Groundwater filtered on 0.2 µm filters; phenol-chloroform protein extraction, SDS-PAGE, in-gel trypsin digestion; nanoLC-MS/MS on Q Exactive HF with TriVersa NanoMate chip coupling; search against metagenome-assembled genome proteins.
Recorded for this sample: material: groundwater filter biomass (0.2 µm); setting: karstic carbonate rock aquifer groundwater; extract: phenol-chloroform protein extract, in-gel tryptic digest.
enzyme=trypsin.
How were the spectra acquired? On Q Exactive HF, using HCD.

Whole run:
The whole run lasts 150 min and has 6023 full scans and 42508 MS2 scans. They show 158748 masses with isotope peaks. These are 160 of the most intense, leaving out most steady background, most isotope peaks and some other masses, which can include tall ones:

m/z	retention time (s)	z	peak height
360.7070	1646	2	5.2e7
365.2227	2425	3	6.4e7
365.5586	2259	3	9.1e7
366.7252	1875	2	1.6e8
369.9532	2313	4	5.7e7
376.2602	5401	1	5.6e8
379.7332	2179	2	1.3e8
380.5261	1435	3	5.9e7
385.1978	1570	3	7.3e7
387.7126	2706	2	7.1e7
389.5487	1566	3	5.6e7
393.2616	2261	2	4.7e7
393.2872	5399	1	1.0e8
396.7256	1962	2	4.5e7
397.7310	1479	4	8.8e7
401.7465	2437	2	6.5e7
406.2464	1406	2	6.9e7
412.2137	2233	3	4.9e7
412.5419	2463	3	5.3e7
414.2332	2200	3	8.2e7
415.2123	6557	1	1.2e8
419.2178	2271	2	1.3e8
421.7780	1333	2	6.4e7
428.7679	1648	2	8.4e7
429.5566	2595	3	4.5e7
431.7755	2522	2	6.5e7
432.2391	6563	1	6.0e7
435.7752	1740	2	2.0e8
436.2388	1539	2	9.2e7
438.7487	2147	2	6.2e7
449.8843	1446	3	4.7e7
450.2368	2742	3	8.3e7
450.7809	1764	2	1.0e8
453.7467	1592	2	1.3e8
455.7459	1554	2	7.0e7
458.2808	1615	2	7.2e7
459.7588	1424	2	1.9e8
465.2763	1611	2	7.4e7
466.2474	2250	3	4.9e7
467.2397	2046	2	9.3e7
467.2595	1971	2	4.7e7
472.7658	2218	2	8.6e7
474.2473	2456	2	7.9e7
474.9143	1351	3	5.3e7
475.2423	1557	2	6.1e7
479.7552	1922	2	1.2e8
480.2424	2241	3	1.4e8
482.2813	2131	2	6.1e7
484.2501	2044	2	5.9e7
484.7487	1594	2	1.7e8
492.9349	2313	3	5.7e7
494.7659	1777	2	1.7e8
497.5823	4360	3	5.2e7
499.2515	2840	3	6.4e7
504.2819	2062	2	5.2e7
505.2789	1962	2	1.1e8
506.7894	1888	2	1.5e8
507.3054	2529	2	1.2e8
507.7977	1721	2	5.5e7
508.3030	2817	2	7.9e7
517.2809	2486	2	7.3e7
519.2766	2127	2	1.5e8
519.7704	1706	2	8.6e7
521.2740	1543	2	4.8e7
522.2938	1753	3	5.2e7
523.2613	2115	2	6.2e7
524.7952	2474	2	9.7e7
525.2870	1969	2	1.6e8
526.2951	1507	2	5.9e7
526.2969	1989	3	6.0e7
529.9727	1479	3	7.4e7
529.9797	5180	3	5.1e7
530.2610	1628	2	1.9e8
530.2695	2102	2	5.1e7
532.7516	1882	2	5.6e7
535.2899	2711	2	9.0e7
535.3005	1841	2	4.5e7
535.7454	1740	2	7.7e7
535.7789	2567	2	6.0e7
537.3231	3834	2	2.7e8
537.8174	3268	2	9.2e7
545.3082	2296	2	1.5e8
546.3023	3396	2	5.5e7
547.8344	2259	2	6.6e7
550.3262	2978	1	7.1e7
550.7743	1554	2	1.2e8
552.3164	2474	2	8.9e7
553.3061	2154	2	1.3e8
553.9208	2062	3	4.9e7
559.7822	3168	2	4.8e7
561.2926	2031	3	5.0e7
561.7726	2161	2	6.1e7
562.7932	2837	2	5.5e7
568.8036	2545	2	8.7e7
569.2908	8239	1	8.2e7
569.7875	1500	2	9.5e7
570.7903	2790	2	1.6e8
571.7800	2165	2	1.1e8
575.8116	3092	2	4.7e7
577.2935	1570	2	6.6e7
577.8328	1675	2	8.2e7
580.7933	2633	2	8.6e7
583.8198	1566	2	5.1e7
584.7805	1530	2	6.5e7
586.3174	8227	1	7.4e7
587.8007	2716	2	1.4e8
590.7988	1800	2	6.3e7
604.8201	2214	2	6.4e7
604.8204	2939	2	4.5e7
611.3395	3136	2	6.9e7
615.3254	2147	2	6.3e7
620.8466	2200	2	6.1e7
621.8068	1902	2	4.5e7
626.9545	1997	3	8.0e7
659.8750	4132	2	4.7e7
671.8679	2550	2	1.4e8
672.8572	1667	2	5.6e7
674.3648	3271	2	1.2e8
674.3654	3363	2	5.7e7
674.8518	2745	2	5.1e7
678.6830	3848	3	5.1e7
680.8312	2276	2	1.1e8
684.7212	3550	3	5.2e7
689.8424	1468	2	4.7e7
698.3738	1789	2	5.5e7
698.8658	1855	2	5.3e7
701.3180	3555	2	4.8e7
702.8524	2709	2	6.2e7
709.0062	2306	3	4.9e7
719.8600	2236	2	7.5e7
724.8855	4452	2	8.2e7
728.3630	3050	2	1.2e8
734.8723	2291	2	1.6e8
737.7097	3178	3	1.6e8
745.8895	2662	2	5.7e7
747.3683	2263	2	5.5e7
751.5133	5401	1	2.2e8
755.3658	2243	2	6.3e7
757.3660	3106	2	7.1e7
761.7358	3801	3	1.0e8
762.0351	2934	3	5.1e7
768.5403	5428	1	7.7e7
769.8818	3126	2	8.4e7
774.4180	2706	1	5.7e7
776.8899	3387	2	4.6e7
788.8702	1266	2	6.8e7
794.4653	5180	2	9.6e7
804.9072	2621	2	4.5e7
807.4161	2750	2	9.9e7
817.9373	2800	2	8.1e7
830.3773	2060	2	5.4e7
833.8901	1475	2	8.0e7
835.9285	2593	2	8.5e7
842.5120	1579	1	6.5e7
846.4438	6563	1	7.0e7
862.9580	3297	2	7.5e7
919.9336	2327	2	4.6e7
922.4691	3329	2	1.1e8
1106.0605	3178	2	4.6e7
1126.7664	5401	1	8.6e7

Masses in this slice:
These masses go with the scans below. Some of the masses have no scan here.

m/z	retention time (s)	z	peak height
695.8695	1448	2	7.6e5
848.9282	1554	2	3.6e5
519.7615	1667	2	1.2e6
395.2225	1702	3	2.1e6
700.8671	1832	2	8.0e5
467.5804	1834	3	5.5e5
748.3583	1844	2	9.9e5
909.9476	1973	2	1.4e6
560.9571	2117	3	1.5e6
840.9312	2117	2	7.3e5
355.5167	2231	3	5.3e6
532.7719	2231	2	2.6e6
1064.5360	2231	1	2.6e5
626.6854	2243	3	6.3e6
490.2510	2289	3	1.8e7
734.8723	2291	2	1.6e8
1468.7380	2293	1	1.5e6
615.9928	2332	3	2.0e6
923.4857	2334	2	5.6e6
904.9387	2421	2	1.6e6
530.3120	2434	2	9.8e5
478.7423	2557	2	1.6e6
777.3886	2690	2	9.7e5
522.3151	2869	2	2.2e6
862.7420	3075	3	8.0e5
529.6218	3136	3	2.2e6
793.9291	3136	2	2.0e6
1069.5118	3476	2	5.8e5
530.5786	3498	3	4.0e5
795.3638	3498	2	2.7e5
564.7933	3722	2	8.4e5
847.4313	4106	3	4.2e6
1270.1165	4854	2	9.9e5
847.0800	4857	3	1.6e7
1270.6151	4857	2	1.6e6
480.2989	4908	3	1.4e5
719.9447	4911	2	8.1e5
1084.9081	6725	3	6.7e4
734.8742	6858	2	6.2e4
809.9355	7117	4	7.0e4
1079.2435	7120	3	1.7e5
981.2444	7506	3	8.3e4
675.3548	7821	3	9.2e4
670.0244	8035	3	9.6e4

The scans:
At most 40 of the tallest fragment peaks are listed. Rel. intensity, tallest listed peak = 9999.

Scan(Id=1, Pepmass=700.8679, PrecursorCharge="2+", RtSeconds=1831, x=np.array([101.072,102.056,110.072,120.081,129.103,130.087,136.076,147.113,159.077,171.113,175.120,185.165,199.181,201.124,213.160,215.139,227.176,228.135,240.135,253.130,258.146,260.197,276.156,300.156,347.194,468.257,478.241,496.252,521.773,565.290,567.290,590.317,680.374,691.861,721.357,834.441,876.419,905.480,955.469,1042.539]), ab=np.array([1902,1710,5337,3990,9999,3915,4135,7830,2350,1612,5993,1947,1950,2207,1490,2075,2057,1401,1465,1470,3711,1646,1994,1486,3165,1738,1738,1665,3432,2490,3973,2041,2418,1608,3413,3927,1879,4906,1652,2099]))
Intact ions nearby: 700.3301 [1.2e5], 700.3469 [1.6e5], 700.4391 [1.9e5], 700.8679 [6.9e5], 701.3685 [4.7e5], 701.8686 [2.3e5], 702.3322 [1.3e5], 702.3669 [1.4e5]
Candidate: TGLSHAIMGSVAEK 99%
Fragment ions: 129.103 is y1-H2O; 147.113 is y1; 110.072 is imm(H); 905.480 is y9; 567.290 is b6; 834.441 is y8; 130.087 is y1-NH3; 258.146 is y2-H2O; 521.773 is y10²⁺; 721.357 is y7; 347.194 is y3; 565.290 is y11²⁺; 680.374 is b7; 159.077 is b2; 201.124 is int LS; 1042.539 is y10; 590.317 is y6; 276.156 is y2; 468.257 is a5; 478.241 is b10²⁺; 102.056 is imm(E); 496.252 is b5; 955.469 is b10; 171.113 is int GL; 691.861 is p-H2O²⁺; 300.156 is int VAE

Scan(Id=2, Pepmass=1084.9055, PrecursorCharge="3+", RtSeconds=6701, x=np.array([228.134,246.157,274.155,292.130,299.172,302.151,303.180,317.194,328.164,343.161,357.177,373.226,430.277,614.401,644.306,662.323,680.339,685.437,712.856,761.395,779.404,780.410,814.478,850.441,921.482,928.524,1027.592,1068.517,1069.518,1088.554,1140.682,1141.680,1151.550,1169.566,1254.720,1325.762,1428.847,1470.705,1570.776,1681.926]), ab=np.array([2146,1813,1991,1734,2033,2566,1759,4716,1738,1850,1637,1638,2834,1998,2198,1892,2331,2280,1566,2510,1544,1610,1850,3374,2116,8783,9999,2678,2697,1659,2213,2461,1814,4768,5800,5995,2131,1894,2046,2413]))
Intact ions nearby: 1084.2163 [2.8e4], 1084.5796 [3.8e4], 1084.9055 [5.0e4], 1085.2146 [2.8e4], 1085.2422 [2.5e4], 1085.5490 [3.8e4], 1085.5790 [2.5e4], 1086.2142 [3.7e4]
Candidate: DINLHSVAAM[Oxidation]TPGFVGADLANLVNEAALLAAR as its M+2 isotope 99%
Fragment ions: 1027.592 is y10; 928.524 is y9; 1325.762 is y13; 1254.720 is y12; 1169.566 is b11; 317.194 is y3; 850.441 is b8; 430.277 is y4; 1069.518 is b10 isotope; 1068.517 is b10; 302.151 is int PGF; 761.395 is b7-H2O; 1141.680 is y11 isotope; 1681.926 is y17; 680.339 is b6; 685.437 is y7; 1140.682 is y11; 228.134 is int IN; 921.482 is b9; 299.172 is int LAN; 614.401 is y6; 1470.705 is b14; 662.323 is b13²⁺; 343.161 is b3; 814.478 is y8; 1151.550 is b11-H2O; 246.157 is y2; 357.177 is int GADL; 780.410 is b7 isotope; 779.404 is b7

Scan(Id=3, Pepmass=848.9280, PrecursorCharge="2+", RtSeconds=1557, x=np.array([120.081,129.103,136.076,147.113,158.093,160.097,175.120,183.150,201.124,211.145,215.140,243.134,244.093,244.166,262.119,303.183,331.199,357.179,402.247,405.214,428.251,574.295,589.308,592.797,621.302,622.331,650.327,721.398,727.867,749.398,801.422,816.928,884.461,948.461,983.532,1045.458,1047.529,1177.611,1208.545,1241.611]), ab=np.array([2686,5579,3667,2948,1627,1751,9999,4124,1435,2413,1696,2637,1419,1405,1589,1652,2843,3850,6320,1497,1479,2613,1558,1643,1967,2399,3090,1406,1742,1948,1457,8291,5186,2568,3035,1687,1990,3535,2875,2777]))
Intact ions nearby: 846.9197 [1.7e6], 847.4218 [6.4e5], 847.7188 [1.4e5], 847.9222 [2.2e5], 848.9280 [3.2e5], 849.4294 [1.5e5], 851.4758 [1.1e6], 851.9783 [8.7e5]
Candidate: LENVGHVM[Oxidation]QVGDGVAR 99%
Fragment ions: 175.120 is y1; 816.928 is p-CH4SO²⁺; 402.247 is y4; 884.461 is y9-CH4SO; 357.179 is b3; 1177.611 is y12-CH4SO; 650.327 is b6; 983.532 is y10-CH4SO; 1241.611 is y12; 243.134 is b2; 574.295 is y6; 948.461 is y9; 622.331 is a6; 1047.529 is y10; 621.302 is y12²⁺; 749.398 is b7; 727.867 is y14²⁺; 215.140 is a2; 592.797 is y11²⁺; 158.093 is y1-NH3; 589.308 is y12-CH4SO²⁺; 801.422 is y8; 244.093 is int EN; 721.398 is a7

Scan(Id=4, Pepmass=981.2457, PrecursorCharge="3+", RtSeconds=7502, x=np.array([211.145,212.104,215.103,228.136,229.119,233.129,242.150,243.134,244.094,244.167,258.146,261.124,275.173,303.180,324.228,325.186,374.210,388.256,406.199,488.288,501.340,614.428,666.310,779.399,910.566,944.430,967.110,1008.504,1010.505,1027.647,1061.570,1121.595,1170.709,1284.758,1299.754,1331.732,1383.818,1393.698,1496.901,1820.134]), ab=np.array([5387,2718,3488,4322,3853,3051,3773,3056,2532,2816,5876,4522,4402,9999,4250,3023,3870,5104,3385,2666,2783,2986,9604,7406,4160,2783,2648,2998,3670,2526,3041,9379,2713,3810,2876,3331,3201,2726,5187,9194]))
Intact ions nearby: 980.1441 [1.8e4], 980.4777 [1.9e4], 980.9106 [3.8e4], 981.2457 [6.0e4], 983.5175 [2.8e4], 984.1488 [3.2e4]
Candidate: DVKPYLYEIPLILVEQGLDKLIIQK as its M+1 isotope 99%
Fragment ions: 666.310 is int PYLYE; 1121.595 is b9; 1820.134 is y16; 779.399 is int PYLYEI; 258.146 is y2-NH3; 211.145 is int IP; 1496.901 is y13; 388.256 is y3; 261.124 is int PY; 275.173 is y2; 324.228 is int IPL; 910.566 is y16²⁺; 374.210 is int PYL; 229.119 is int VE; 1284.758 is y11; 242.150 is int IQ; 215.103 is b2; 406.199 is int LYE; 1331.732 is b11; 1383.818 is y12; 243.134 is int EI; 233.129 is int PY-CO; 325.186 is b3-H2O; 1008.504 is b8; 614.428 is y5; 1299.754 is y22²⁺; 501.340 is y4; 488.288 is int VKPY; 967.110 is y17²⁺; 1027.647 is y9

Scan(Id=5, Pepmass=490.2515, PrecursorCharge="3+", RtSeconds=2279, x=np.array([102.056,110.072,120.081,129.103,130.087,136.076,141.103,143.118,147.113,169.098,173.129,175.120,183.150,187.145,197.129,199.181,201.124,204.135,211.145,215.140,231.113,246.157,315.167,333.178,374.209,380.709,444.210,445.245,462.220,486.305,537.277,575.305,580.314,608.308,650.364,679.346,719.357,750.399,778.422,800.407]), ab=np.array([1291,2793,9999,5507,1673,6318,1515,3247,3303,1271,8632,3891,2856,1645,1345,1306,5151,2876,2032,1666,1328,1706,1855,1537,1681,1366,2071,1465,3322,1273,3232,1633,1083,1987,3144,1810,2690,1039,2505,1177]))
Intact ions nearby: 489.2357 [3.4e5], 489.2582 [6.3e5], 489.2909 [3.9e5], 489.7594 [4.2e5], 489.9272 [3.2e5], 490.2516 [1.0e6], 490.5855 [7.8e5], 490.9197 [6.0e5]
Candidate: APIYYAAGSIEEGK 99%
Fragment ions: 136.076 is imm(Y); 129.103 is y1-H2O; 462.220 is y4; 147.113 is y1; 204.135 is y2; 719.357 is y7; 444.210 is y4-H2O; 608.308 is b5; 315.167 is y3-H2O; 679.346 is b6; 374.209 is int PIY; 130.087 is y1-NH3; 575.305 is y5; 333.178 is y3; 141.103 is a2; 445.245 is b4; 102.056 is imm(E); 169.098 is b2; 580.314 is a5

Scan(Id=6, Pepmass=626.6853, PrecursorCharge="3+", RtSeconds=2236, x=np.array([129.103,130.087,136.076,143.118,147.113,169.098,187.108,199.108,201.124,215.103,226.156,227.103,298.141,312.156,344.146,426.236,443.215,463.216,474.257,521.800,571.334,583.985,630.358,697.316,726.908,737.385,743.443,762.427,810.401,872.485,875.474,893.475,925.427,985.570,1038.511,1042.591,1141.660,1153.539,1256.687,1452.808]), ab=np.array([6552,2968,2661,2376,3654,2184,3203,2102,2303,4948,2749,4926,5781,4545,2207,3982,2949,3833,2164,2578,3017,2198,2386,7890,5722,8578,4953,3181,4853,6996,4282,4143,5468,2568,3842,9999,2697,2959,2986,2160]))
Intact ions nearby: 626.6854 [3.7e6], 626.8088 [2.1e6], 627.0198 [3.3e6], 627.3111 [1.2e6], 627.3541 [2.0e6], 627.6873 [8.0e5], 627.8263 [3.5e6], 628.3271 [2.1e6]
Candidate: no confident match

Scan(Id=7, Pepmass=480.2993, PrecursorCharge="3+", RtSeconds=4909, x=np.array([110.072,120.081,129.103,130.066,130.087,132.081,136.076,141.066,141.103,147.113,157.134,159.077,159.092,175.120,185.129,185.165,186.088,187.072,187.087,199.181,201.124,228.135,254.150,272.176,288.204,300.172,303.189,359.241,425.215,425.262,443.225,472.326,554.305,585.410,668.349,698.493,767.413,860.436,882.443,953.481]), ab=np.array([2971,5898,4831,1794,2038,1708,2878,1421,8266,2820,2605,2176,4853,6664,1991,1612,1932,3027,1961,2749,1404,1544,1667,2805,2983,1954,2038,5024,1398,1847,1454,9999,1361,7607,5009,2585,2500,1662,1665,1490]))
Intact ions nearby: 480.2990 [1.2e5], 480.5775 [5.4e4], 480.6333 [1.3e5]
Candidate: INNTIGQILLAIR 99%
Fragment ions: 472.326 is y4; 585.410 is y5; 175.120 is y1; 359.241 is y3; 288.204 is y2; 698.493 is y6; 228.135 is b2; 443.225 is b4; 425.215 is b4-H2O

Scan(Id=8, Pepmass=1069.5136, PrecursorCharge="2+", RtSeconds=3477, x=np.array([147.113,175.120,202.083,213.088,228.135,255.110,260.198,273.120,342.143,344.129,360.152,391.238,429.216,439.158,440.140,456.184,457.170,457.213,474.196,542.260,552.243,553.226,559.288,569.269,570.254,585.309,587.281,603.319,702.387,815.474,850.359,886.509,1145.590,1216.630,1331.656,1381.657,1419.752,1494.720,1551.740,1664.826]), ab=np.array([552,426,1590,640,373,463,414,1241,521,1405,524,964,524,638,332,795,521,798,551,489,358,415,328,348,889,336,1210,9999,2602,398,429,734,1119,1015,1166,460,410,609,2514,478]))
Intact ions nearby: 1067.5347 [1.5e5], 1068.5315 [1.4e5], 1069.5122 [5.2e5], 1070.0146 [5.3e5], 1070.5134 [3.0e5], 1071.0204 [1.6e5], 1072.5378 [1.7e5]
Candidate: NTGVTFDDVAGVDEAKEELK as its M+1 isotope 70%; else DTGVTFDDVAGVDEAKEELK 15%; else none of these 15%
Fragment ions (best match): 273.120 is b3; 147.113 is y1; 255.110 is b3-H2O; 850.359 is b8; 260.198 is y2; 559.288 is y10²⁺

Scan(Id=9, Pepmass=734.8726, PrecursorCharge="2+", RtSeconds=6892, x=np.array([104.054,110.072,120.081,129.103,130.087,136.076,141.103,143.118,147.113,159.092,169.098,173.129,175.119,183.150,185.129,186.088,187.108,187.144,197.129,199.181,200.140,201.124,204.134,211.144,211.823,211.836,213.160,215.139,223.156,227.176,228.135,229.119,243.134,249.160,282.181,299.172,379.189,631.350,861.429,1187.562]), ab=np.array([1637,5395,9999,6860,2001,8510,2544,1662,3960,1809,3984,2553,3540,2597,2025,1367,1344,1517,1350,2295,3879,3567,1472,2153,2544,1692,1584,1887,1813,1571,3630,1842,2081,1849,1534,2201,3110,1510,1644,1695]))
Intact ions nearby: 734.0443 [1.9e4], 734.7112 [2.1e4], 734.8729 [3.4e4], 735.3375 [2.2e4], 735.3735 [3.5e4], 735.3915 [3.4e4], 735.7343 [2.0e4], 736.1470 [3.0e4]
The same neutral mass as scan 5, at another charge, but 77 min later. Recurring here: that scan's b2, y1 and y2.
Candidate: APIYYAAGSIEEGK 90%
Fragment ions: 136.076 is imm(Y); 129.103 is y1-H2O; 169.098 is b2; 147.113 is y1; 141.103 is a2; 130.087 is y1-NH3; 1187.562 is y11; 861.429 is y9; 282.181 is b3; 204.134 is y2; 187.108 is y2-NH3

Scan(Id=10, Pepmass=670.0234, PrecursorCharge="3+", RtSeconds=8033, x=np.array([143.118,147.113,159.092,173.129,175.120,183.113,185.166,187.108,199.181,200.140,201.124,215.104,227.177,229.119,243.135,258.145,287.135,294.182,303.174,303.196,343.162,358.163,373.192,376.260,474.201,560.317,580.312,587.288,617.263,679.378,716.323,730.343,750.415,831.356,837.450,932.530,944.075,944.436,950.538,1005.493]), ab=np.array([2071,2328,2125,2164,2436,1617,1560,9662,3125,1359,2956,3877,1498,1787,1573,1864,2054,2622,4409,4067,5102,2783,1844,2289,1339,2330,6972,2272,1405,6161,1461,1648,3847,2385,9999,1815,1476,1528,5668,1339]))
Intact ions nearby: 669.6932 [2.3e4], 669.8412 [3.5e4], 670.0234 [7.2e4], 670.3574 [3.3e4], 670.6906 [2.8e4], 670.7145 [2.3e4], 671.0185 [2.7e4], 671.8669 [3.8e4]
Candidate: DVQMLEDLILSAVSQAFK as its M+1 isotope 99%
Fragment ions: 837.450 is y8; 187.108 is a2; 580.312 is y5; 679.378 is y6; 950.538 is y9; 343.162 is b3; 215.104 is b2; 750.415 is y7; 199.181 is int LI-CO; 201.124 is int LS; 358.163 is int LED; 294.182 is y2; 831.356 is b7; 147.113 is y1; 587.288 is b5; 173.129 is int LS-CO; 287.135 is int SQA; 258.145 is int SAV; 373.192 is int QML; 932.530 is y9-H2O; 229.119 is int DL; 183.113 is y3²⁺; 243.135 is int LE; 944.436 is b8; 227.177 is int LI; 716.323 is b6; 474.201 is b4

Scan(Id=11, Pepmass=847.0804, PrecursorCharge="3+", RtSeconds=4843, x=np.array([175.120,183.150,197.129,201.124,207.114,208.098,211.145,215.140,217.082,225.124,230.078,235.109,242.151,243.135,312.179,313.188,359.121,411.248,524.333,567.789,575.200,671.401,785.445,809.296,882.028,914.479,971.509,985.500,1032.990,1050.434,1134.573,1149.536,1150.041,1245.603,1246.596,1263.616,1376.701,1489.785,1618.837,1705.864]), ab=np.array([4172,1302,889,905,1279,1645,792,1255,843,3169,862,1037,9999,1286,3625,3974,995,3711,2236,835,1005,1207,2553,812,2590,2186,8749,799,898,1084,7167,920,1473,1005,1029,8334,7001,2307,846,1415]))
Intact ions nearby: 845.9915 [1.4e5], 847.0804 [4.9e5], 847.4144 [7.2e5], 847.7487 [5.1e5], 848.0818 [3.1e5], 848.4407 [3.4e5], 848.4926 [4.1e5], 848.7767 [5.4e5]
Candidate: LQAYNDESEIIEYGENFIVHR 99%
Fragment ions: 242.151 is b2; 971.509 is y8; 1263.616 is y10; 1134.573 is y9; 1376.701 is y11; 175.120 is y1; 313.188 is b3; 411.248 is y3; 312.179 is y2; 225.124 is b2-NH3; 785.445 is y6; 1489.785 is y12; 524.333 is y4; 914.479 is y7; 1150.041 is y19²⁺ isotope; 1705.864 is y14; 243.135 is int EI; 207.114 is int AY-CO; 215.140 is int EI-CO; 671.401 is y5; 1050.434 is b9; 235.109 is int AY; 1246.596 is y10-NH3; 1245.603 is y10-H2O; 359.121 is int NDE; 1149.536 is y19²⁺; 230.078 is int ND; 1618.837 is y13; 217.082 is int ES; 567.789 is y9²⁺

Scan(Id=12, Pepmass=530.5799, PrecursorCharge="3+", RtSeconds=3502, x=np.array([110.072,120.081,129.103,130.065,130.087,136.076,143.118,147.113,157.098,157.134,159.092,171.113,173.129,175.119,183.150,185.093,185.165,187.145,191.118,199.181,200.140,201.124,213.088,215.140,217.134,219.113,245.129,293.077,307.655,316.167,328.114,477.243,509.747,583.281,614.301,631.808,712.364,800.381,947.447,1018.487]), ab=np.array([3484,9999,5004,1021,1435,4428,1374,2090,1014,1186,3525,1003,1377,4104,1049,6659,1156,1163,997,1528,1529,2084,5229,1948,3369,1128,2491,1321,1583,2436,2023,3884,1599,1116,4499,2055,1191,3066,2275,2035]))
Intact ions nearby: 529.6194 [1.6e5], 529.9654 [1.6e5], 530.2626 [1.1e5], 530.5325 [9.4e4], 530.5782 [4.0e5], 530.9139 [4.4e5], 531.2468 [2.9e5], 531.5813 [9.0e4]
Candidate: DPDPFAFWHSSQR 99%
Fragment ions: 120.081 is imm(F); 185.093 is a2; 213.088 is b2; 614.301 is y5; 175.119 is y1; 477.243 is y4; 159.092 is imm(W); 110.072 is imm(H); 217.134 is int PF-CO; 800.381 is y6; 245.129 is int PF; 316.167 is int PFA; 947.447 is y7; 631.808 is y10²⁺; 1018.487 is y8; 328.114 is b3; 509.747 is y8²⁺; 307.655 is y5²⁺; 219.113 is int FA; 583.281 is y9²⁺; 191.118 is int FA-CO

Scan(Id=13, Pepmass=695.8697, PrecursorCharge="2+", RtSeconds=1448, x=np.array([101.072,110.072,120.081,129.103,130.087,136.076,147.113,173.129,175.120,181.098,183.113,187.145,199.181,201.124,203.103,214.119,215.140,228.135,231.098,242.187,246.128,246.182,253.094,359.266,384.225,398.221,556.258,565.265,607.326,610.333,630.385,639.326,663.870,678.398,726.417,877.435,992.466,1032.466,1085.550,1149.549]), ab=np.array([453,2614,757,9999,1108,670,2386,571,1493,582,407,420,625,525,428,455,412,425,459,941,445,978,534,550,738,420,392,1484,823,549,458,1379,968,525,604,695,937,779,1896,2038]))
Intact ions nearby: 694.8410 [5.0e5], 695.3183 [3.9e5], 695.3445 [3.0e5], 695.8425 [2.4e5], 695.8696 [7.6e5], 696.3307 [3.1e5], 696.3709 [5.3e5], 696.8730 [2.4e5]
Candidate: LKGDEAM[Oxidation]GVDIVK 99%
Fragment ions: 129.103 is y1-H2O; 147.113 is y1; 1149.549 is y11; 1085.550 is y11-CH4SO; 639.326 is y12²⁺; 130.087 is y1-NH3; 246.182 is y2; 663.870 is p-CH4SO²⁺; 242.187 is b2; 607.326 is y12-CH4SO²⁺; 1032.466 is b10; 359.266 is y3; 630.385 is y6

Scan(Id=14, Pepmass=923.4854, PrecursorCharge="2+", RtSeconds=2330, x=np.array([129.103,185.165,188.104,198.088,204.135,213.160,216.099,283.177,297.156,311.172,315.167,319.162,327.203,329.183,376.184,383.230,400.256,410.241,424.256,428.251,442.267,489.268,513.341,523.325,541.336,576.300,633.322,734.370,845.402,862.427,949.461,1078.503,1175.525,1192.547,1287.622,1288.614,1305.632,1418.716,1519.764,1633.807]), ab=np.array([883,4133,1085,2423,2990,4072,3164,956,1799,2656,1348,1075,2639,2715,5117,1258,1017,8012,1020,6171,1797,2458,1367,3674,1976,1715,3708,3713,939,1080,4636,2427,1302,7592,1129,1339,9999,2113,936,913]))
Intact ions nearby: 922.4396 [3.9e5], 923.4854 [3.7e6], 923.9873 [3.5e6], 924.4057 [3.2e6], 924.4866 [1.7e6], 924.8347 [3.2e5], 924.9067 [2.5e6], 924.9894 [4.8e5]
Candidate: IVNTIINESQTGSIGDGK 99%
Fragment ions: 1305.632 is y13; 410.241 is b4-H2O; 1192.547 is y12; 428.251 is b4; 376.184 is y4; 949.461 is y10; 185.165 is a2; 213.160 is b2; 734.370 is y8; 633.322 is y7; 523.325 is b5-H2O; 216.099 is int NT; 204.135 is y2; 329.183 is int NTI; 311.172 is int NTI-H2O; 327.203 is b3; 489.268 is y5; 1078.503 is y11; 198.088 is int NT-H2O; 1418.716 is y14; 541.336 is b5; 297.156 is int VNT-H2O; 442.267 is int NTII; 576.300 is y6; 513.341 is a5; 315.167 is int VNT; 1288.614 is y13-NH3; 1175.525 is y12-NH3; 1287.622 is y13-H2O; 188.104 is int NT-CO; 862.427 is y9; 319.162 is y3; 400.256 is a4; 845.402 is y9-NH3; 1519.764 is y15; 1633.807 is y16; 129.103 is y1-H2O

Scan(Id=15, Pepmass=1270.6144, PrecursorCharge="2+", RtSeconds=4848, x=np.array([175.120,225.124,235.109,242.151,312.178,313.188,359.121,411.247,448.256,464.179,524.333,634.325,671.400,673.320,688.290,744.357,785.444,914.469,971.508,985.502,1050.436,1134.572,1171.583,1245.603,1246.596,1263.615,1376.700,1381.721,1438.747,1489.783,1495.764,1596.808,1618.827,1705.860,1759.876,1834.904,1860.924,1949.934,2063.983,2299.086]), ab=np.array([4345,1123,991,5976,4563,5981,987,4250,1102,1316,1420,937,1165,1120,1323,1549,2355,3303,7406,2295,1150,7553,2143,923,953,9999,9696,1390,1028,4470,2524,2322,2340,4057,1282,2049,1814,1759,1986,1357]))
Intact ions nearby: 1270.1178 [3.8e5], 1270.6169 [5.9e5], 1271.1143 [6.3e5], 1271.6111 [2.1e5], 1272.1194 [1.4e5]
Candidate: LQAYNDESEIIEYGENFIVHR as its M+1 isotope 99%
Fragment ions: 1263.615 is y10; 1376.700 is y11; 1134.572 is y9; 971.508 is y8; 313.188 is b3; 242.151 is b2; 312.178 is y2; 1489.783 is y12; 175.120 is y1; 411.247 is y3; 1705.860 is y14; 785.444 is y6; 1618.827 is y13; 1834.904 is y15; 2063.983 is y17; 1949.934 is y16; 524.333 is y4; 688.290 is b6-NH3; 464.179 is int AYND; 671.400 is y5; 1050.436 is b9; 225.124 is b2-NH3; 235.109 is int AY; 359.121 is int NDE; 1246.596 is y10-NH3; 1245.603 is y10-H2O

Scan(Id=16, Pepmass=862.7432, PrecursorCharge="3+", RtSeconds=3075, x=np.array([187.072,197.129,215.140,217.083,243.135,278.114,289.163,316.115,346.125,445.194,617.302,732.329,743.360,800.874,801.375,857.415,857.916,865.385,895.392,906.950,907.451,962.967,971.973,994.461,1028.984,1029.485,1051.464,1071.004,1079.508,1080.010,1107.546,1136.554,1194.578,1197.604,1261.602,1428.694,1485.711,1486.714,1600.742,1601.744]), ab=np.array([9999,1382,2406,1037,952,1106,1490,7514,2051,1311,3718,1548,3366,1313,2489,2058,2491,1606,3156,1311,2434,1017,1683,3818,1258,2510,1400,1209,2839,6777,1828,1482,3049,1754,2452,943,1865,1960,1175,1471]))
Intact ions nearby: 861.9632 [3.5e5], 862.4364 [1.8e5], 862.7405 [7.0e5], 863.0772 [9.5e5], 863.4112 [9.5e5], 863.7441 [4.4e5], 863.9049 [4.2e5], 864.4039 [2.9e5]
Candidate: GEEITDEVIDGPHSIVYDQAENR 99%
Fragment ions: 187.072 is b2; 316.115 is b3; 1080.010 is y19²⁺ isotope; 994.461 is y8; 617.302 is y5; 743.360 is y13²⁺; 895.392 is y7; 1194.578 is y10; 1079.508 is y19²⁺; 1029.485 is y18²⁺ isotope; 857.916 is y15²⁺ isotope; 801.375 is y14²⁺ isotope; 907.451 is y16²⁺ isotope; 215.140 is int IT; 857.415 is y15²⁺; 346.125 is int TDE; 1486.714 is y13 isotope; 1485.711 is y13; 1107.546 is y9; 732.329 is y6; 289.163 is y2; 1601.744 is y14 isotope; 197.129 is int IT-H2O; 800.874 is y14²⁺; 445.194 is int TDEV; 906.950 is y16²⁺; 1028.984 is y18²⁺; 1071.004 is y19-NH3²⁺; 1600.742 is y14; 217.083 is int TD; 962.967 is y17-NH3²⁺; 243.135 is int EI; 1428.694 is y12

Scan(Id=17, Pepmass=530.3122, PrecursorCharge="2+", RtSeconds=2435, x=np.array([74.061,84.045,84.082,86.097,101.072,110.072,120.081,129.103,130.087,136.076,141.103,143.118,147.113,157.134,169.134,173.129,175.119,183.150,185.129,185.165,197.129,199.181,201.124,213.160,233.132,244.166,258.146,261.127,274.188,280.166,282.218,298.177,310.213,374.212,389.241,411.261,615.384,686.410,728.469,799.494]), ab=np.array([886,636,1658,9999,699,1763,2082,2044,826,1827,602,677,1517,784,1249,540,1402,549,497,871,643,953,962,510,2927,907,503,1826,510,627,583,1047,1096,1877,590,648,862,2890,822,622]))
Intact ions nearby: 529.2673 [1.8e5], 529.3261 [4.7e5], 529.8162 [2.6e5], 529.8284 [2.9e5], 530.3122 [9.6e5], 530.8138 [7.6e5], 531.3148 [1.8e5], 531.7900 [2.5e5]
Candidate: M[Oxidation]LIPTVIEK 95%
Fragment ions: 86.097 is imm(L/I); 233.132 is a2; 686.410 is y6; 129.103 is y1-H2O; 374.212 is b3; 261.127 is b2; 84.082 is imm(K-NH3); 147.113 is y1; 310.213 is b3-CH4SO; 298.177 is int PTV; 201.124 is int TV; 74.061 is imm(T); 185.165 is int VI-CO; 130.087 is y1-NH3; 411.261 is int IPTV; 197.129 is b2-CH4SO; 84.045 is imm(E-H2O); 280.166 is int PTV-H2O; 799.494 is y7; 389.241 is y3; 173.129 is int TV-CO; 213.160 is int VI; 258.146 is y2-H2O

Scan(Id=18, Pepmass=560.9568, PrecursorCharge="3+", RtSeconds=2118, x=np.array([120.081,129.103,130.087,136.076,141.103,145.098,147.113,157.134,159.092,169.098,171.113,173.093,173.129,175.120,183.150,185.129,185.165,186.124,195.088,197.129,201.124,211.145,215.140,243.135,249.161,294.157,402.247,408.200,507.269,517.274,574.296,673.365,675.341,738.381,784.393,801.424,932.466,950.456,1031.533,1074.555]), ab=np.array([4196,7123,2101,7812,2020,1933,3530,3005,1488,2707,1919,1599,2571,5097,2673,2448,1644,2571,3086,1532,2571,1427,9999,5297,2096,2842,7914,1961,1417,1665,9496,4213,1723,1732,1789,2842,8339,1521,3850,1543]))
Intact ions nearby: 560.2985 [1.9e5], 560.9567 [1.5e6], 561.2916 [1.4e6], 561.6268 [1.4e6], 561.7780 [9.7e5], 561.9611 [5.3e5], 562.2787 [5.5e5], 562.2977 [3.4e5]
Relative to scan 3, the neutral mass is about 15.99 Da lighter. The peaks in common include that scan's b2, y1, y4, y6 and y8. Shifted by that mass: that scan's y9 to 932.466, y10 to 1031.533.
Candidate: LENVGHVMQVGDGVAR 99%
Fragment ions: 215.140 is a2; 574.296 is y6; 932.466 is y9; 402.247 is y4; 243.135 is b2; 175.120 is y1; 673.365 is y7; 1031.533 is y10; 195.088 is int GH; 294.157 is int VGH; 801.424 is y8; 408.200 is int NVGH; 171.113 is int VA; 784.393 is y15²⁺; 517.274 is y5; 507.269 is y10-H2O²⁺

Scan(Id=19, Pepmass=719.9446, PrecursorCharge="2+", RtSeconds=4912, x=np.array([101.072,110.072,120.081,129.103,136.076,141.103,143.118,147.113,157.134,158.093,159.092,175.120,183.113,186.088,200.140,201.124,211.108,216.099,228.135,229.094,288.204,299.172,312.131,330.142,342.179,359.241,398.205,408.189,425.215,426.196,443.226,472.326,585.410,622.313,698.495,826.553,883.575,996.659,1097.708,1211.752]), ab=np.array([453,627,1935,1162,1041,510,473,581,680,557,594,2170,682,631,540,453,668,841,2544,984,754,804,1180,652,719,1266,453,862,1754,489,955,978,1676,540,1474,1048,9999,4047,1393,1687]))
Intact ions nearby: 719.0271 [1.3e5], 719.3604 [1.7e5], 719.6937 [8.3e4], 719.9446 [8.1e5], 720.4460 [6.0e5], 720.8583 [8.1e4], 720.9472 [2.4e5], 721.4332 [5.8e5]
The same neutral mass as scan 7, in a different charge state and at about the same time. Shared peaks include scan 7's b2, b4, y1, y2, y3, y4, y5 and y6.
Candidate: INNTIGQILLAIR 99%
Fragment ions: 883.575 is y8; 996.659 is y9; 228.135 is b2; 175.120 is y1; 425.215 is b4-H2O; 1211.752 is y11; 585.410 is y5; 698.495 is y6; 1097.708 is y10; 359.241 is y3; 312.131 is int NNT-H2O; 826.553 is y7; 229.094 is int NN; 472.326 is y4; 443.226 is b4; 216.099 is int NT; 299.172 is int IGQ; 288.204 is y2; 342.179 is b3; 211.108 is b2-NH3; 330.142 is int NNT; 186.088 is int GQ; 158.093 is y1-NH3; 200.140 is a2; 426.196 is b4-NH3; 101.072 is imm(Q)

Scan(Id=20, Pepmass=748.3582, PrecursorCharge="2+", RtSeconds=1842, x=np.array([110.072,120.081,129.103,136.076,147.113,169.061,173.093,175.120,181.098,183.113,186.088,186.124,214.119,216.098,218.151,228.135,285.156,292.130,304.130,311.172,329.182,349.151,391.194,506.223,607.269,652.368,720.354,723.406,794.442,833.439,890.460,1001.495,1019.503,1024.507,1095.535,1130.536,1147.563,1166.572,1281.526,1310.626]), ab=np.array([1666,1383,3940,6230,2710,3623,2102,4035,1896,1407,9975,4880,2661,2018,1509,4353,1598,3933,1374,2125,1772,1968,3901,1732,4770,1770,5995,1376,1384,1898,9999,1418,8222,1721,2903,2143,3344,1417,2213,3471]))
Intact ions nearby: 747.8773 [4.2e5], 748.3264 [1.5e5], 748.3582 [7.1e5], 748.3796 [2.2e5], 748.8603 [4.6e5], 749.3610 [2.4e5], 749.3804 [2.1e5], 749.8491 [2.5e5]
Candidate: not identified

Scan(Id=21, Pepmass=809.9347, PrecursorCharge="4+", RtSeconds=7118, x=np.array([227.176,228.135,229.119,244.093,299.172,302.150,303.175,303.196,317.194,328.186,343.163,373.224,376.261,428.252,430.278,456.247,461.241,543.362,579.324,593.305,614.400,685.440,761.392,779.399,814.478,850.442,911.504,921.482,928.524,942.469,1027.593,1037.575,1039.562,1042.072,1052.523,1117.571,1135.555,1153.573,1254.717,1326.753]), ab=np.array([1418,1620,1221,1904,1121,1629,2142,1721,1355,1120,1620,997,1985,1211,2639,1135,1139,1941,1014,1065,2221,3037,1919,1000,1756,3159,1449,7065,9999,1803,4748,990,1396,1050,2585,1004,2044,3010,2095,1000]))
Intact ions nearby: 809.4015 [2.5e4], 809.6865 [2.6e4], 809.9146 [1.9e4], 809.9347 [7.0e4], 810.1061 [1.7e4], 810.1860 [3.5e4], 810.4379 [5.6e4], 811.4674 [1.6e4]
Candidate: DINLHSVAAMTPGFVGADLANLVNEAALLAAR as its M+2 isotope 95%
Fragment ions: 928.524 is y9; 921.482 is b9; 1027.593 is y10; 850.442 is b8; 685.440 is y7; 1153.573 is b11; 430.278 is y4; 1052.523 is b10; 614.400 is y6; 1254.717 is y12; 1135.555 is b11-H2O; 543.362 is y5; 761.392 is b7-H2O; 244.093 is int NE; 814.478 is y8; 302.150 is int PGF; 228.135 is int IN; 343.163 is b3; 911.504 is y9-NH3; 227.176 is int LL; 317.194 is y3; 229.119 is b2; 428.252 is a4; 461.241 is b9²⁺; 456.247 is b4; 299.172 is int LAN; 593.305 is b5; 779.399 is b7

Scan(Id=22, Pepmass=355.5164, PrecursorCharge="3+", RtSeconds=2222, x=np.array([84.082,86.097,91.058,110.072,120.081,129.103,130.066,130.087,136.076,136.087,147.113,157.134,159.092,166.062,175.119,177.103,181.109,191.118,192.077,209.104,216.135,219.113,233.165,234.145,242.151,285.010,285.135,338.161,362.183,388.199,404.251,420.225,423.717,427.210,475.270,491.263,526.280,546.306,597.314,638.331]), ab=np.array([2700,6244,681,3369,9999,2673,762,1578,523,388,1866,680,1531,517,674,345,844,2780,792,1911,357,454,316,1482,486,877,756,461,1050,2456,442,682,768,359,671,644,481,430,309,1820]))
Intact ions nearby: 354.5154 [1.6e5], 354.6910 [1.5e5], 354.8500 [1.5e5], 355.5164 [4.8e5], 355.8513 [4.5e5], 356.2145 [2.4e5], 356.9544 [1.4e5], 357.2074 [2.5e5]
Candidate: AFAHFAWSK 99%
Fragment ions: 120.081 is imm(F); 110.072 is imm(H); 191.118 is a2; 84.082 is imm(K-NH3); 129.103 is y1-H2O; 388.199 is y6²⁺; 209.104 is int AH; 147.113 is y1; 638.331 is y5; 130.087 is y1-NH3; 159.092 is imm(W); 234.145 is y2; 181.109 is int AH-CO; 423.717 is y7²⁺; 285.135 is int HF; 420.225 is y3; 491.263 is y4; 219.113 is b2; 427.210 is b4; 216.135 is y2-H2O

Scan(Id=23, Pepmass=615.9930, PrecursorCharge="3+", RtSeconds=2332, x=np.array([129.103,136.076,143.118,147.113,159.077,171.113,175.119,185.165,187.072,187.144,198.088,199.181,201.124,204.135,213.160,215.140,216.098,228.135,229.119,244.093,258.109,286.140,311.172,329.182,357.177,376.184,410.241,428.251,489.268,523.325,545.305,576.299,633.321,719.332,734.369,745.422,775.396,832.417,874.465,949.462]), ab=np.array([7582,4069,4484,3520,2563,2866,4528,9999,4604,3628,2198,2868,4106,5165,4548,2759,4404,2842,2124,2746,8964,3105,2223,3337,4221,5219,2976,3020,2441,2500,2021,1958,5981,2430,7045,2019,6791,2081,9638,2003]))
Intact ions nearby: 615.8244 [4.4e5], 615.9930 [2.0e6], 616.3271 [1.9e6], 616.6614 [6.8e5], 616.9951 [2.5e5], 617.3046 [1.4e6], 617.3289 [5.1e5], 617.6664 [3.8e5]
The same neutral mass as scan 14, at another charge and at about the same time. The peaks in common include scan 14's b4, y2, y4, y5, y6, y7, y8 and y10.
Candidate: IVNTIINESQTGSIGDGK 99%
Fragment ions: 185.165 is a2; 129.103 is y1-H2O; 734.369 is y8; 633.321 is y7; 376.184 is y4; 204.135 is y2; 213.160 is b2; 357.177 is int INE; 147.113 is y1; 329.182 is int NTI; 286.140 is int IGD; 428.251 is b4; 410.241 is b4-H2O; 523.325 is b5-H2O; 489.268 is y5; 311.172 is int NTI-H2O; 949.462 is y10; 576.299 is y6

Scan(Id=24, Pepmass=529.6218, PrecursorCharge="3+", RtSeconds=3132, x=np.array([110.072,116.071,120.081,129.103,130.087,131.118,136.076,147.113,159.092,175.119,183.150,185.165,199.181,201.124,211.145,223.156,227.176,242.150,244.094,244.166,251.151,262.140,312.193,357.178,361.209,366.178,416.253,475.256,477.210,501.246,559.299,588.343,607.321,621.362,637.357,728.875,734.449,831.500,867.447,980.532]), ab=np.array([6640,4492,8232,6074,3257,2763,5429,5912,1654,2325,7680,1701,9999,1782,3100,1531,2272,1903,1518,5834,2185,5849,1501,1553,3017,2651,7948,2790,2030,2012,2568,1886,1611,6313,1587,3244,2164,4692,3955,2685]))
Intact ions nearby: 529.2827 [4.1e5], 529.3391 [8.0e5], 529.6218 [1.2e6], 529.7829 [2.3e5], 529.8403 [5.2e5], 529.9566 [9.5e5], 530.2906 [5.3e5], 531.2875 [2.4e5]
Candidate: IQDLHITEYLVDK 99%
Fragment ions: 110.072 is imm(H); 129.103 is y1-H2O; 147.113 is y1; 262.140 is y2; 136.076 is imm(Y); 867.447 is y7; 130.087 is y1-NH3; 728.875 is y12-NH3²⁺; 361.209 is y3; 980.532 is y8; 366.178 is int DLH; 559.299 is y9²⁺; 242.150 is b2; 607.321 is b5; 637.357 is y5; 357.178 is b3

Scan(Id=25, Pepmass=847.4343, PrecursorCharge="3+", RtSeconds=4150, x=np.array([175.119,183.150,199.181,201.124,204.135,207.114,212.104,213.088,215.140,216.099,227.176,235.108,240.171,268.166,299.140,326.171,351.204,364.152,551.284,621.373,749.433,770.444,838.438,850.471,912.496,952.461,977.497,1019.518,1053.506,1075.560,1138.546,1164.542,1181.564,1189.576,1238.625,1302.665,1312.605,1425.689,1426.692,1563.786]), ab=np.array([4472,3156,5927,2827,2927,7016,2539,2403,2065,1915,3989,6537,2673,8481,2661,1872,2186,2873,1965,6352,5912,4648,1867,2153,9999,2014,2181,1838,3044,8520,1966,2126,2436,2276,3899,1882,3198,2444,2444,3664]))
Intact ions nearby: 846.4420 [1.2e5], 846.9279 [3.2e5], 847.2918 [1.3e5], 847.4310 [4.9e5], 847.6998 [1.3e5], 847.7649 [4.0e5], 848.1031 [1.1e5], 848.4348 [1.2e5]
Candidate: ILETDKNYPDLYYYQGLLYR 90%
Fragment ions: 912.496 is y7; 1075.560 is y8; 621.373 is y5; 199.181 is a2; 749.433 is y6; 175.119 is y1; 227.176 is b2; 1238.625 is y9; 1563.786 is y12; 213.088 is int PD; 1189.576 is b10; 977.497 is b8; 1302.665 is b11; 326.171 is int PDL

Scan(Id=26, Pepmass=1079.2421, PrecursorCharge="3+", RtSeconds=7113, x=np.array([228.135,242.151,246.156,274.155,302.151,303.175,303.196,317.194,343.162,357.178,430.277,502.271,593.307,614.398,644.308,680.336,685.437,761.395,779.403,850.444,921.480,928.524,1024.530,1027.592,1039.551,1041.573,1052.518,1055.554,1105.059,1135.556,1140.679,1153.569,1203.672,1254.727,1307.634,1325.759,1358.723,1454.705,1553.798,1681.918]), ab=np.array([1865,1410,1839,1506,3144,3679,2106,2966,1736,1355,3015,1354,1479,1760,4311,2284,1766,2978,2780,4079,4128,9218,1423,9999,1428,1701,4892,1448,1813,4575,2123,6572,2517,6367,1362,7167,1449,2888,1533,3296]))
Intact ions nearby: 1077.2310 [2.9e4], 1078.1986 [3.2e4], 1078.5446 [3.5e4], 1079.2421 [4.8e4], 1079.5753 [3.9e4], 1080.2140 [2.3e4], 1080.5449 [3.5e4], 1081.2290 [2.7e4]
Candidate: DINLHSVAAMTPGFVGADLANLVNEAALLAAR as its M+1 isotope 99%
Fragment ions: 1027.592 is y10; 928.524 is y9; 1325.759 is y13; 1153.569 is b11; 1254.727 is y12; 1052.518 is b10; 1135.556 is b11-H2O; 921.480 is b9; 850.444 is b8; 1681.918 is y17; 302.151 is int PGF; 430.277 is y4; 761.395 is b7-H2O; 317.194 is y3; 1454.705 is b14; 779.403 is b7; 680.336 is b6; 1140.679 is y11; 228.135 is int IN; 246.156 is y2; 685.437 is y7; 614.398 is y6; 343.162 is b3; 1041.573 is y21²⁺; 1553.798 is b15; 593.307 is b5; 1024.530 is a10; 242.151 is int VAA; 1307.634 is b13; 357.178 is int GADL

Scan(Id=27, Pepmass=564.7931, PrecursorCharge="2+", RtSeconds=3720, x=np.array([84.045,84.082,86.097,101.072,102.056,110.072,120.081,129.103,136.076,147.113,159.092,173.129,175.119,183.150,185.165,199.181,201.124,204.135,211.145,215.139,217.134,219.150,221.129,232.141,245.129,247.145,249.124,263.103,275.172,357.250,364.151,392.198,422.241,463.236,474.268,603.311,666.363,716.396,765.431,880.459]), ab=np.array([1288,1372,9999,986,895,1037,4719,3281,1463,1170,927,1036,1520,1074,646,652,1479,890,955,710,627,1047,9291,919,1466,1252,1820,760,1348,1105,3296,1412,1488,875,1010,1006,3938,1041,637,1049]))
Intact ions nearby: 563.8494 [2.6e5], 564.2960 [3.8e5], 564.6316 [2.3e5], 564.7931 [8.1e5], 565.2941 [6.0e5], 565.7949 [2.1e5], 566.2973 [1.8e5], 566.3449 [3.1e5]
Candidate: TFDVPFFAGK 98%
Fragment ions: 221.129 is a2; 120.081 is imm(F); 666.363 is y6; 364.151 is b3; 129.103 is y1-H2O; 249.124 is b2; 422.241 is y4; 245.129 is int PF; 392.198 is int PFF; 84.082 is imm(K-NH3); 275.172 is y3; 147.113 is y1; 880.459 is y8; 204.135 is y2; 463.236 is int PFFA; 263.103 is int FD; 765.431 is y7; 217.134 is int PF-CO

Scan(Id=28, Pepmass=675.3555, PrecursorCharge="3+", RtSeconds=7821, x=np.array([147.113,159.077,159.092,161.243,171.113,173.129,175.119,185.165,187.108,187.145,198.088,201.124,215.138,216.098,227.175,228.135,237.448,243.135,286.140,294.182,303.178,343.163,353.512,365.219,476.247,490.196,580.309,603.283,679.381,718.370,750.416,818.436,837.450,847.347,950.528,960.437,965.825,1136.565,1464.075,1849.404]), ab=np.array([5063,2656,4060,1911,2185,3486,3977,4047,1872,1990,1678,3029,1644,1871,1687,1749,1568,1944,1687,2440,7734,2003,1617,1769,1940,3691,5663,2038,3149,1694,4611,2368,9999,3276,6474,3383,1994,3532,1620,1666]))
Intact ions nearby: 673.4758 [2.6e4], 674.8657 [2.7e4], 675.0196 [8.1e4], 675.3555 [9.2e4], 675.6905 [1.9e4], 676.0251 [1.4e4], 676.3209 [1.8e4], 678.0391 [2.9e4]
Candidate: DVQM[Oxidation]LEDLILSAVSQAFK as its M+1 isotope 99%
Fragment ions: 837.450 is y8; 950.528 is y9; 580.309 is y5; 147.113 is y1; 750.416 is y7; 490.196 is b4; 173.129 is int LS-CO; 960.437 is b8; 847.347 is b7; 679.381 is y6; 201.124 is int LS; 159.077 is int SA; 294.182 is y2; 171.113 is int AV; 603.283 is b5; 343.163 is b3; 243.135 is int LE; 476.247 is y4-NH3; 187.108 is a2; 216.098 is int SQ; 365.219 is y3; 228.135 is int VQ; 227.175 is int LI; 198.088 is int SQ-H2O; 215.138 is int LE-CO

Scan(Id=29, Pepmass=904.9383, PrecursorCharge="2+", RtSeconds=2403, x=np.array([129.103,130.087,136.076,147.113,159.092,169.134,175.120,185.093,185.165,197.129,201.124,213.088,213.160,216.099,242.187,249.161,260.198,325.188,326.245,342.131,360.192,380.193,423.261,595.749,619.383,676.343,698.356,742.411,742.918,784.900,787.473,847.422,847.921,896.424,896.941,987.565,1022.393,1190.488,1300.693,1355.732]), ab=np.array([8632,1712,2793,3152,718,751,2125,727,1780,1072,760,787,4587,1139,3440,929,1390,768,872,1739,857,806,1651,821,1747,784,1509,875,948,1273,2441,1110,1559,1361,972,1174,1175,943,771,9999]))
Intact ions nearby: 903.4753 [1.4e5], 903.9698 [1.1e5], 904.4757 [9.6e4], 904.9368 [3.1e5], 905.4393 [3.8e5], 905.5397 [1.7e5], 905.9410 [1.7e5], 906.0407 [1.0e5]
Candidate: DPEWNDHQPAPVYIK 99%
Fragment ions: 129.103 is y1-H2O; 242.187 is y2-H2O; 147.113 is y1; 136.076 is imm(Y); 787.473 is y7; 619.383 is y5; 342.131 is b3; 130.087 is y1-NH3; 423.261 is y3; 847.921 is y14²⁺ isotope; 260.198 is y2; 896.424 is p-NH3²⁺; 1022.393 is b8; 847.422 is y14²⁺; 1190.488 is b10; 360.192 is int PVY; 595.749 is b10²⁺; 213.088 is b2; 185.093 is a2; 159.092 is imm(W)

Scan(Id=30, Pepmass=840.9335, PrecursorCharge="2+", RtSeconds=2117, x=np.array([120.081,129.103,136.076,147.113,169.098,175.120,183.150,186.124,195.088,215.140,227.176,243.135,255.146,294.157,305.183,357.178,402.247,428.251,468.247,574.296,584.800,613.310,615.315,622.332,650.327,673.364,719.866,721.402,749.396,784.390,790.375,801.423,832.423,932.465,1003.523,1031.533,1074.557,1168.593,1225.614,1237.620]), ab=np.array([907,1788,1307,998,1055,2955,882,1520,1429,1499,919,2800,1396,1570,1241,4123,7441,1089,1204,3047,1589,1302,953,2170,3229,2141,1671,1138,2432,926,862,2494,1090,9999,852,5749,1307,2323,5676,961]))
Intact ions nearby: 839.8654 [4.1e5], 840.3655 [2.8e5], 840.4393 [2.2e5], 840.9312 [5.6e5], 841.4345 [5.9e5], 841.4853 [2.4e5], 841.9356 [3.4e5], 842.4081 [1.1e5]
Same neutral mass as scan 18, in a different charge state and at about the same time. Shared peaks include that scan's y1, y4, y6, y7, y8, y9, y10 and y15²⁺.
Candidate: LENVGHVMQVGDGVAR 99%
Fragment ions: 932.465 is y9; 402.247 is y4; 1031.533 is y10; 1225.614 is y12; 357.178 is b3; 650.327 is b6; 574.296 is y6; 175.120 is y1; 243.135 is b2; 801.423 is y8; 749.396 is b7; 1168.593 is y11; 622.332 is a6; 673.364 is y7; 719.866 is y14²⁺; 584.800 is y11²⁺; 294.157 is int VGH; 215.140 is a2; 195.088 is int GH; 613.310 is y12²⁺; 721.402 is a7; 832.423 is p-NH3²⁺; 784.390 is y15²⁺

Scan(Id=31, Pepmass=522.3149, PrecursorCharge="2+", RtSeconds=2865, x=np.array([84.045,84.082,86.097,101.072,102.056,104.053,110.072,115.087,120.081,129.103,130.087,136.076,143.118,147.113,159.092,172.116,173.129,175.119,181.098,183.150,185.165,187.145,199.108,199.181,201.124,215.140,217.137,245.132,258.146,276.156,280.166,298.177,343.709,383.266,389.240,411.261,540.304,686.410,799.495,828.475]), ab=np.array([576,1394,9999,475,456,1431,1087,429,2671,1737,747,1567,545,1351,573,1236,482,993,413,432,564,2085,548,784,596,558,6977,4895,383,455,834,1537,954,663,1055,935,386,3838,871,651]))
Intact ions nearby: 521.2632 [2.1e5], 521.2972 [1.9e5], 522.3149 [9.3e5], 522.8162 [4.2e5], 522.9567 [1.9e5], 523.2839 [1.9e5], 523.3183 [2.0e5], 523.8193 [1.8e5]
Against scan 17, the neutral mass is about 15.99 Da lighter. The peaks in common include scan 17's y1, y3, y6 and y7. Moved by the same mass: that scan's b2 to 245.132.
Candidate: MLIPTVIEK 98%
Fragment ions: 86.097 is imm(L/I); 217.137 is a2; 245.132 is b2; 686.410 is y6; 129.103 is y1-H2O; 298.177 is int PTV; 104.053 is imm(M); 84.082 is imm(K-NH3); 147.113 is y1; 389.240 is y3; 343.709 is y6²⁺; 411.261 is int IPTV; 799.495 is y7; 280.166 is int PTV-H2O; 130.087 is y1-NH3; 201.124 is int TV; 84.045 is imm(E-H2O); 199.108 is int PT; 173.129 is int TV-CO; 102.056 is imm(E); 276.156 is y2; 181.098 is int PT-H2O; 540.304 is int PTVIE; 258.146 is y2-H2O

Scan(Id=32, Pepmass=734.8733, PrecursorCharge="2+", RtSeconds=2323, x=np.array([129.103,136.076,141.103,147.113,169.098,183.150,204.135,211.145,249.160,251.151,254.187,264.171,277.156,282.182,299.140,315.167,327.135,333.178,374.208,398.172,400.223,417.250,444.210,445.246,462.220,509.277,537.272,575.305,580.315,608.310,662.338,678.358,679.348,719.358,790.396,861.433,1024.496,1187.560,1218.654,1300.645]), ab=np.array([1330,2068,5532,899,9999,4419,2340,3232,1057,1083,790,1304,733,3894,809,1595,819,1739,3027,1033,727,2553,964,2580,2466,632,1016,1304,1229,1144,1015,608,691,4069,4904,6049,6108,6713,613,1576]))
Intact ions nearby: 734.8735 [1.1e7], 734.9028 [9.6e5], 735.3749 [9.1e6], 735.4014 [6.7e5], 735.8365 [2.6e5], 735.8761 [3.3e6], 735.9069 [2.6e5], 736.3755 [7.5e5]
The same neutral mass as scan 5, in a different charge state. The peaks in common include that scan's b5, b6, y1, y2, y3, y4, y5 and y7.
Candidate: APIYYAAGSIEEGK 99%
Fragment ions: 169.098 is b2; 1187.560 is y11; 1024.496 is y10; 861.433 is y9; 141.103 is a2; 790.396 is y8; 183.150 is int PI-CO; 719.358 is y7; 282.182 is b3; 211.145 is int PI; 374.208 is int PIY; 445.246 is b4; 417.250 is a4; 462.220 is y4; 204.135 is y2; 136.076 is imm(Y); 333.178 is y3; 315.167 is y3-H2O; 1300.645 is y12; 129.103 is y1-H2O; 264.171 is b3-H2O; 575.305 is y5; 580.315 is a5; 608.310 is b5; 249.160 is int IY-CO; 398.172 is int YYA; 537.272 is int PIYY; 662.338 is y6; 444.210 is y4-H2O; 147.113 is y1; 327.135 is int YY; 299.140 is int YY-CO; 254.187 is a3; 277.156 is int IY; 679.348 is b6

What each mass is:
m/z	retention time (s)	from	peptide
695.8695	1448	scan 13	LKGDEAM[Oxidation]GVDIVK
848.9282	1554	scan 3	LENVGHVM[Oxidation]QVGDGVAR
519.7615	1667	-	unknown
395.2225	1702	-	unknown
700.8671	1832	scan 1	TGLSHAIMGSVAEK
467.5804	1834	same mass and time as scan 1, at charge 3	TGLSHAIMGSVAEK
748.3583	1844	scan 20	unknown
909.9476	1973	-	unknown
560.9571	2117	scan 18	LENVGHVMQVGDGVAR
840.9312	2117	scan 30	LENVGHVMQVGDGVAR
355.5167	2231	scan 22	AFAHFAWSK
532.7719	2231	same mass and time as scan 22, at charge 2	AFAHFAWSK
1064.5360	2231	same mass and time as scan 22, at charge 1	AFAHFAWSK
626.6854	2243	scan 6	unknown
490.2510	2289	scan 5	APIYYAAGSIEEGK
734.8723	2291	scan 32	APIYYAAGSIEEGK
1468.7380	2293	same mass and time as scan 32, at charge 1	APIYYAAGSIEEGK
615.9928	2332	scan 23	IVNTIINESQTGSIGDGK
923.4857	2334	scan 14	IVNTIINESQTGSIGDGK
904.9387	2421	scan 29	DPEWNDHQPAPVYIK
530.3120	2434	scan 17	M[Oxidation]LIPTVIEK
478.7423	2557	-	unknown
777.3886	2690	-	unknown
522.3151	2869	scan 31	MLIPTVIEK
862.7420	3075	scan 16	GEEITDEVIDGPHSIVYDQAENR
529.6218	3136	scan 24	IQDLHITEYLVDK
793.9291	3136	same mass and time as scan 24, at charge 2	IQDLHITEYLVDK
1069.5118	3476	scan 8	NTGVTFDDVAGVDEAKEELK as its M+1 isotope (uncertain)
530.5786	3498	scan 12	DPDPFAFWHSSQR
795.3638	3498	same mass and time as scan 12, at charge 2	DPDPFAFWHSSQR
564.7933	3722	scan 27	TFDVPFFAGK
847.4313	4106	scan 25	ILETDKNYPDLYYYQGLLYR
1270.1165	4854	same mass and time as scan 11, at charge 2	LQAYNDESEIIEYGENFIVHR
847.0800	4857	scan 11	LQAYNDESEIIEYGENFIVHR
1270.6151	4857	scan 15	LQAYNDESEIIEYGENFIVHR as its M+1 isotope
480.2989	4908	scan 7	INNTIGQILLAIR
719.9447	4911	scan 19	INNTIGQILLAIR
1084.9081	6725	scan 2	DINLHSVAAM[Oxidation]TPGFVGADLANLVNEAALLAAR as its M+2 isotope
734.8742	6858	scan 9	APIYYAAGSIEEGK
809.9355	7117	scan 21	DINLHSVAAMTPGFVGADLANLVNEAALLAAR as its M+2 isotope
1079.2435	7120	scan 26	DINLHSVAAMTPGFVGADLANLVNEAALLAAR as its M+1 isotope
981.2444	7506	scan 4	DVKPYLYEIPLILVEQGLDKLIIQK as its M+1 isotope
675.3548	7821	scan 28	DVQM[Oxidation]LEDLILSAVSQAFK as its M+1 isotope
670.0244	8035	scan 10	DVQMLEDLILSAVSQAFK as its M+1 isotope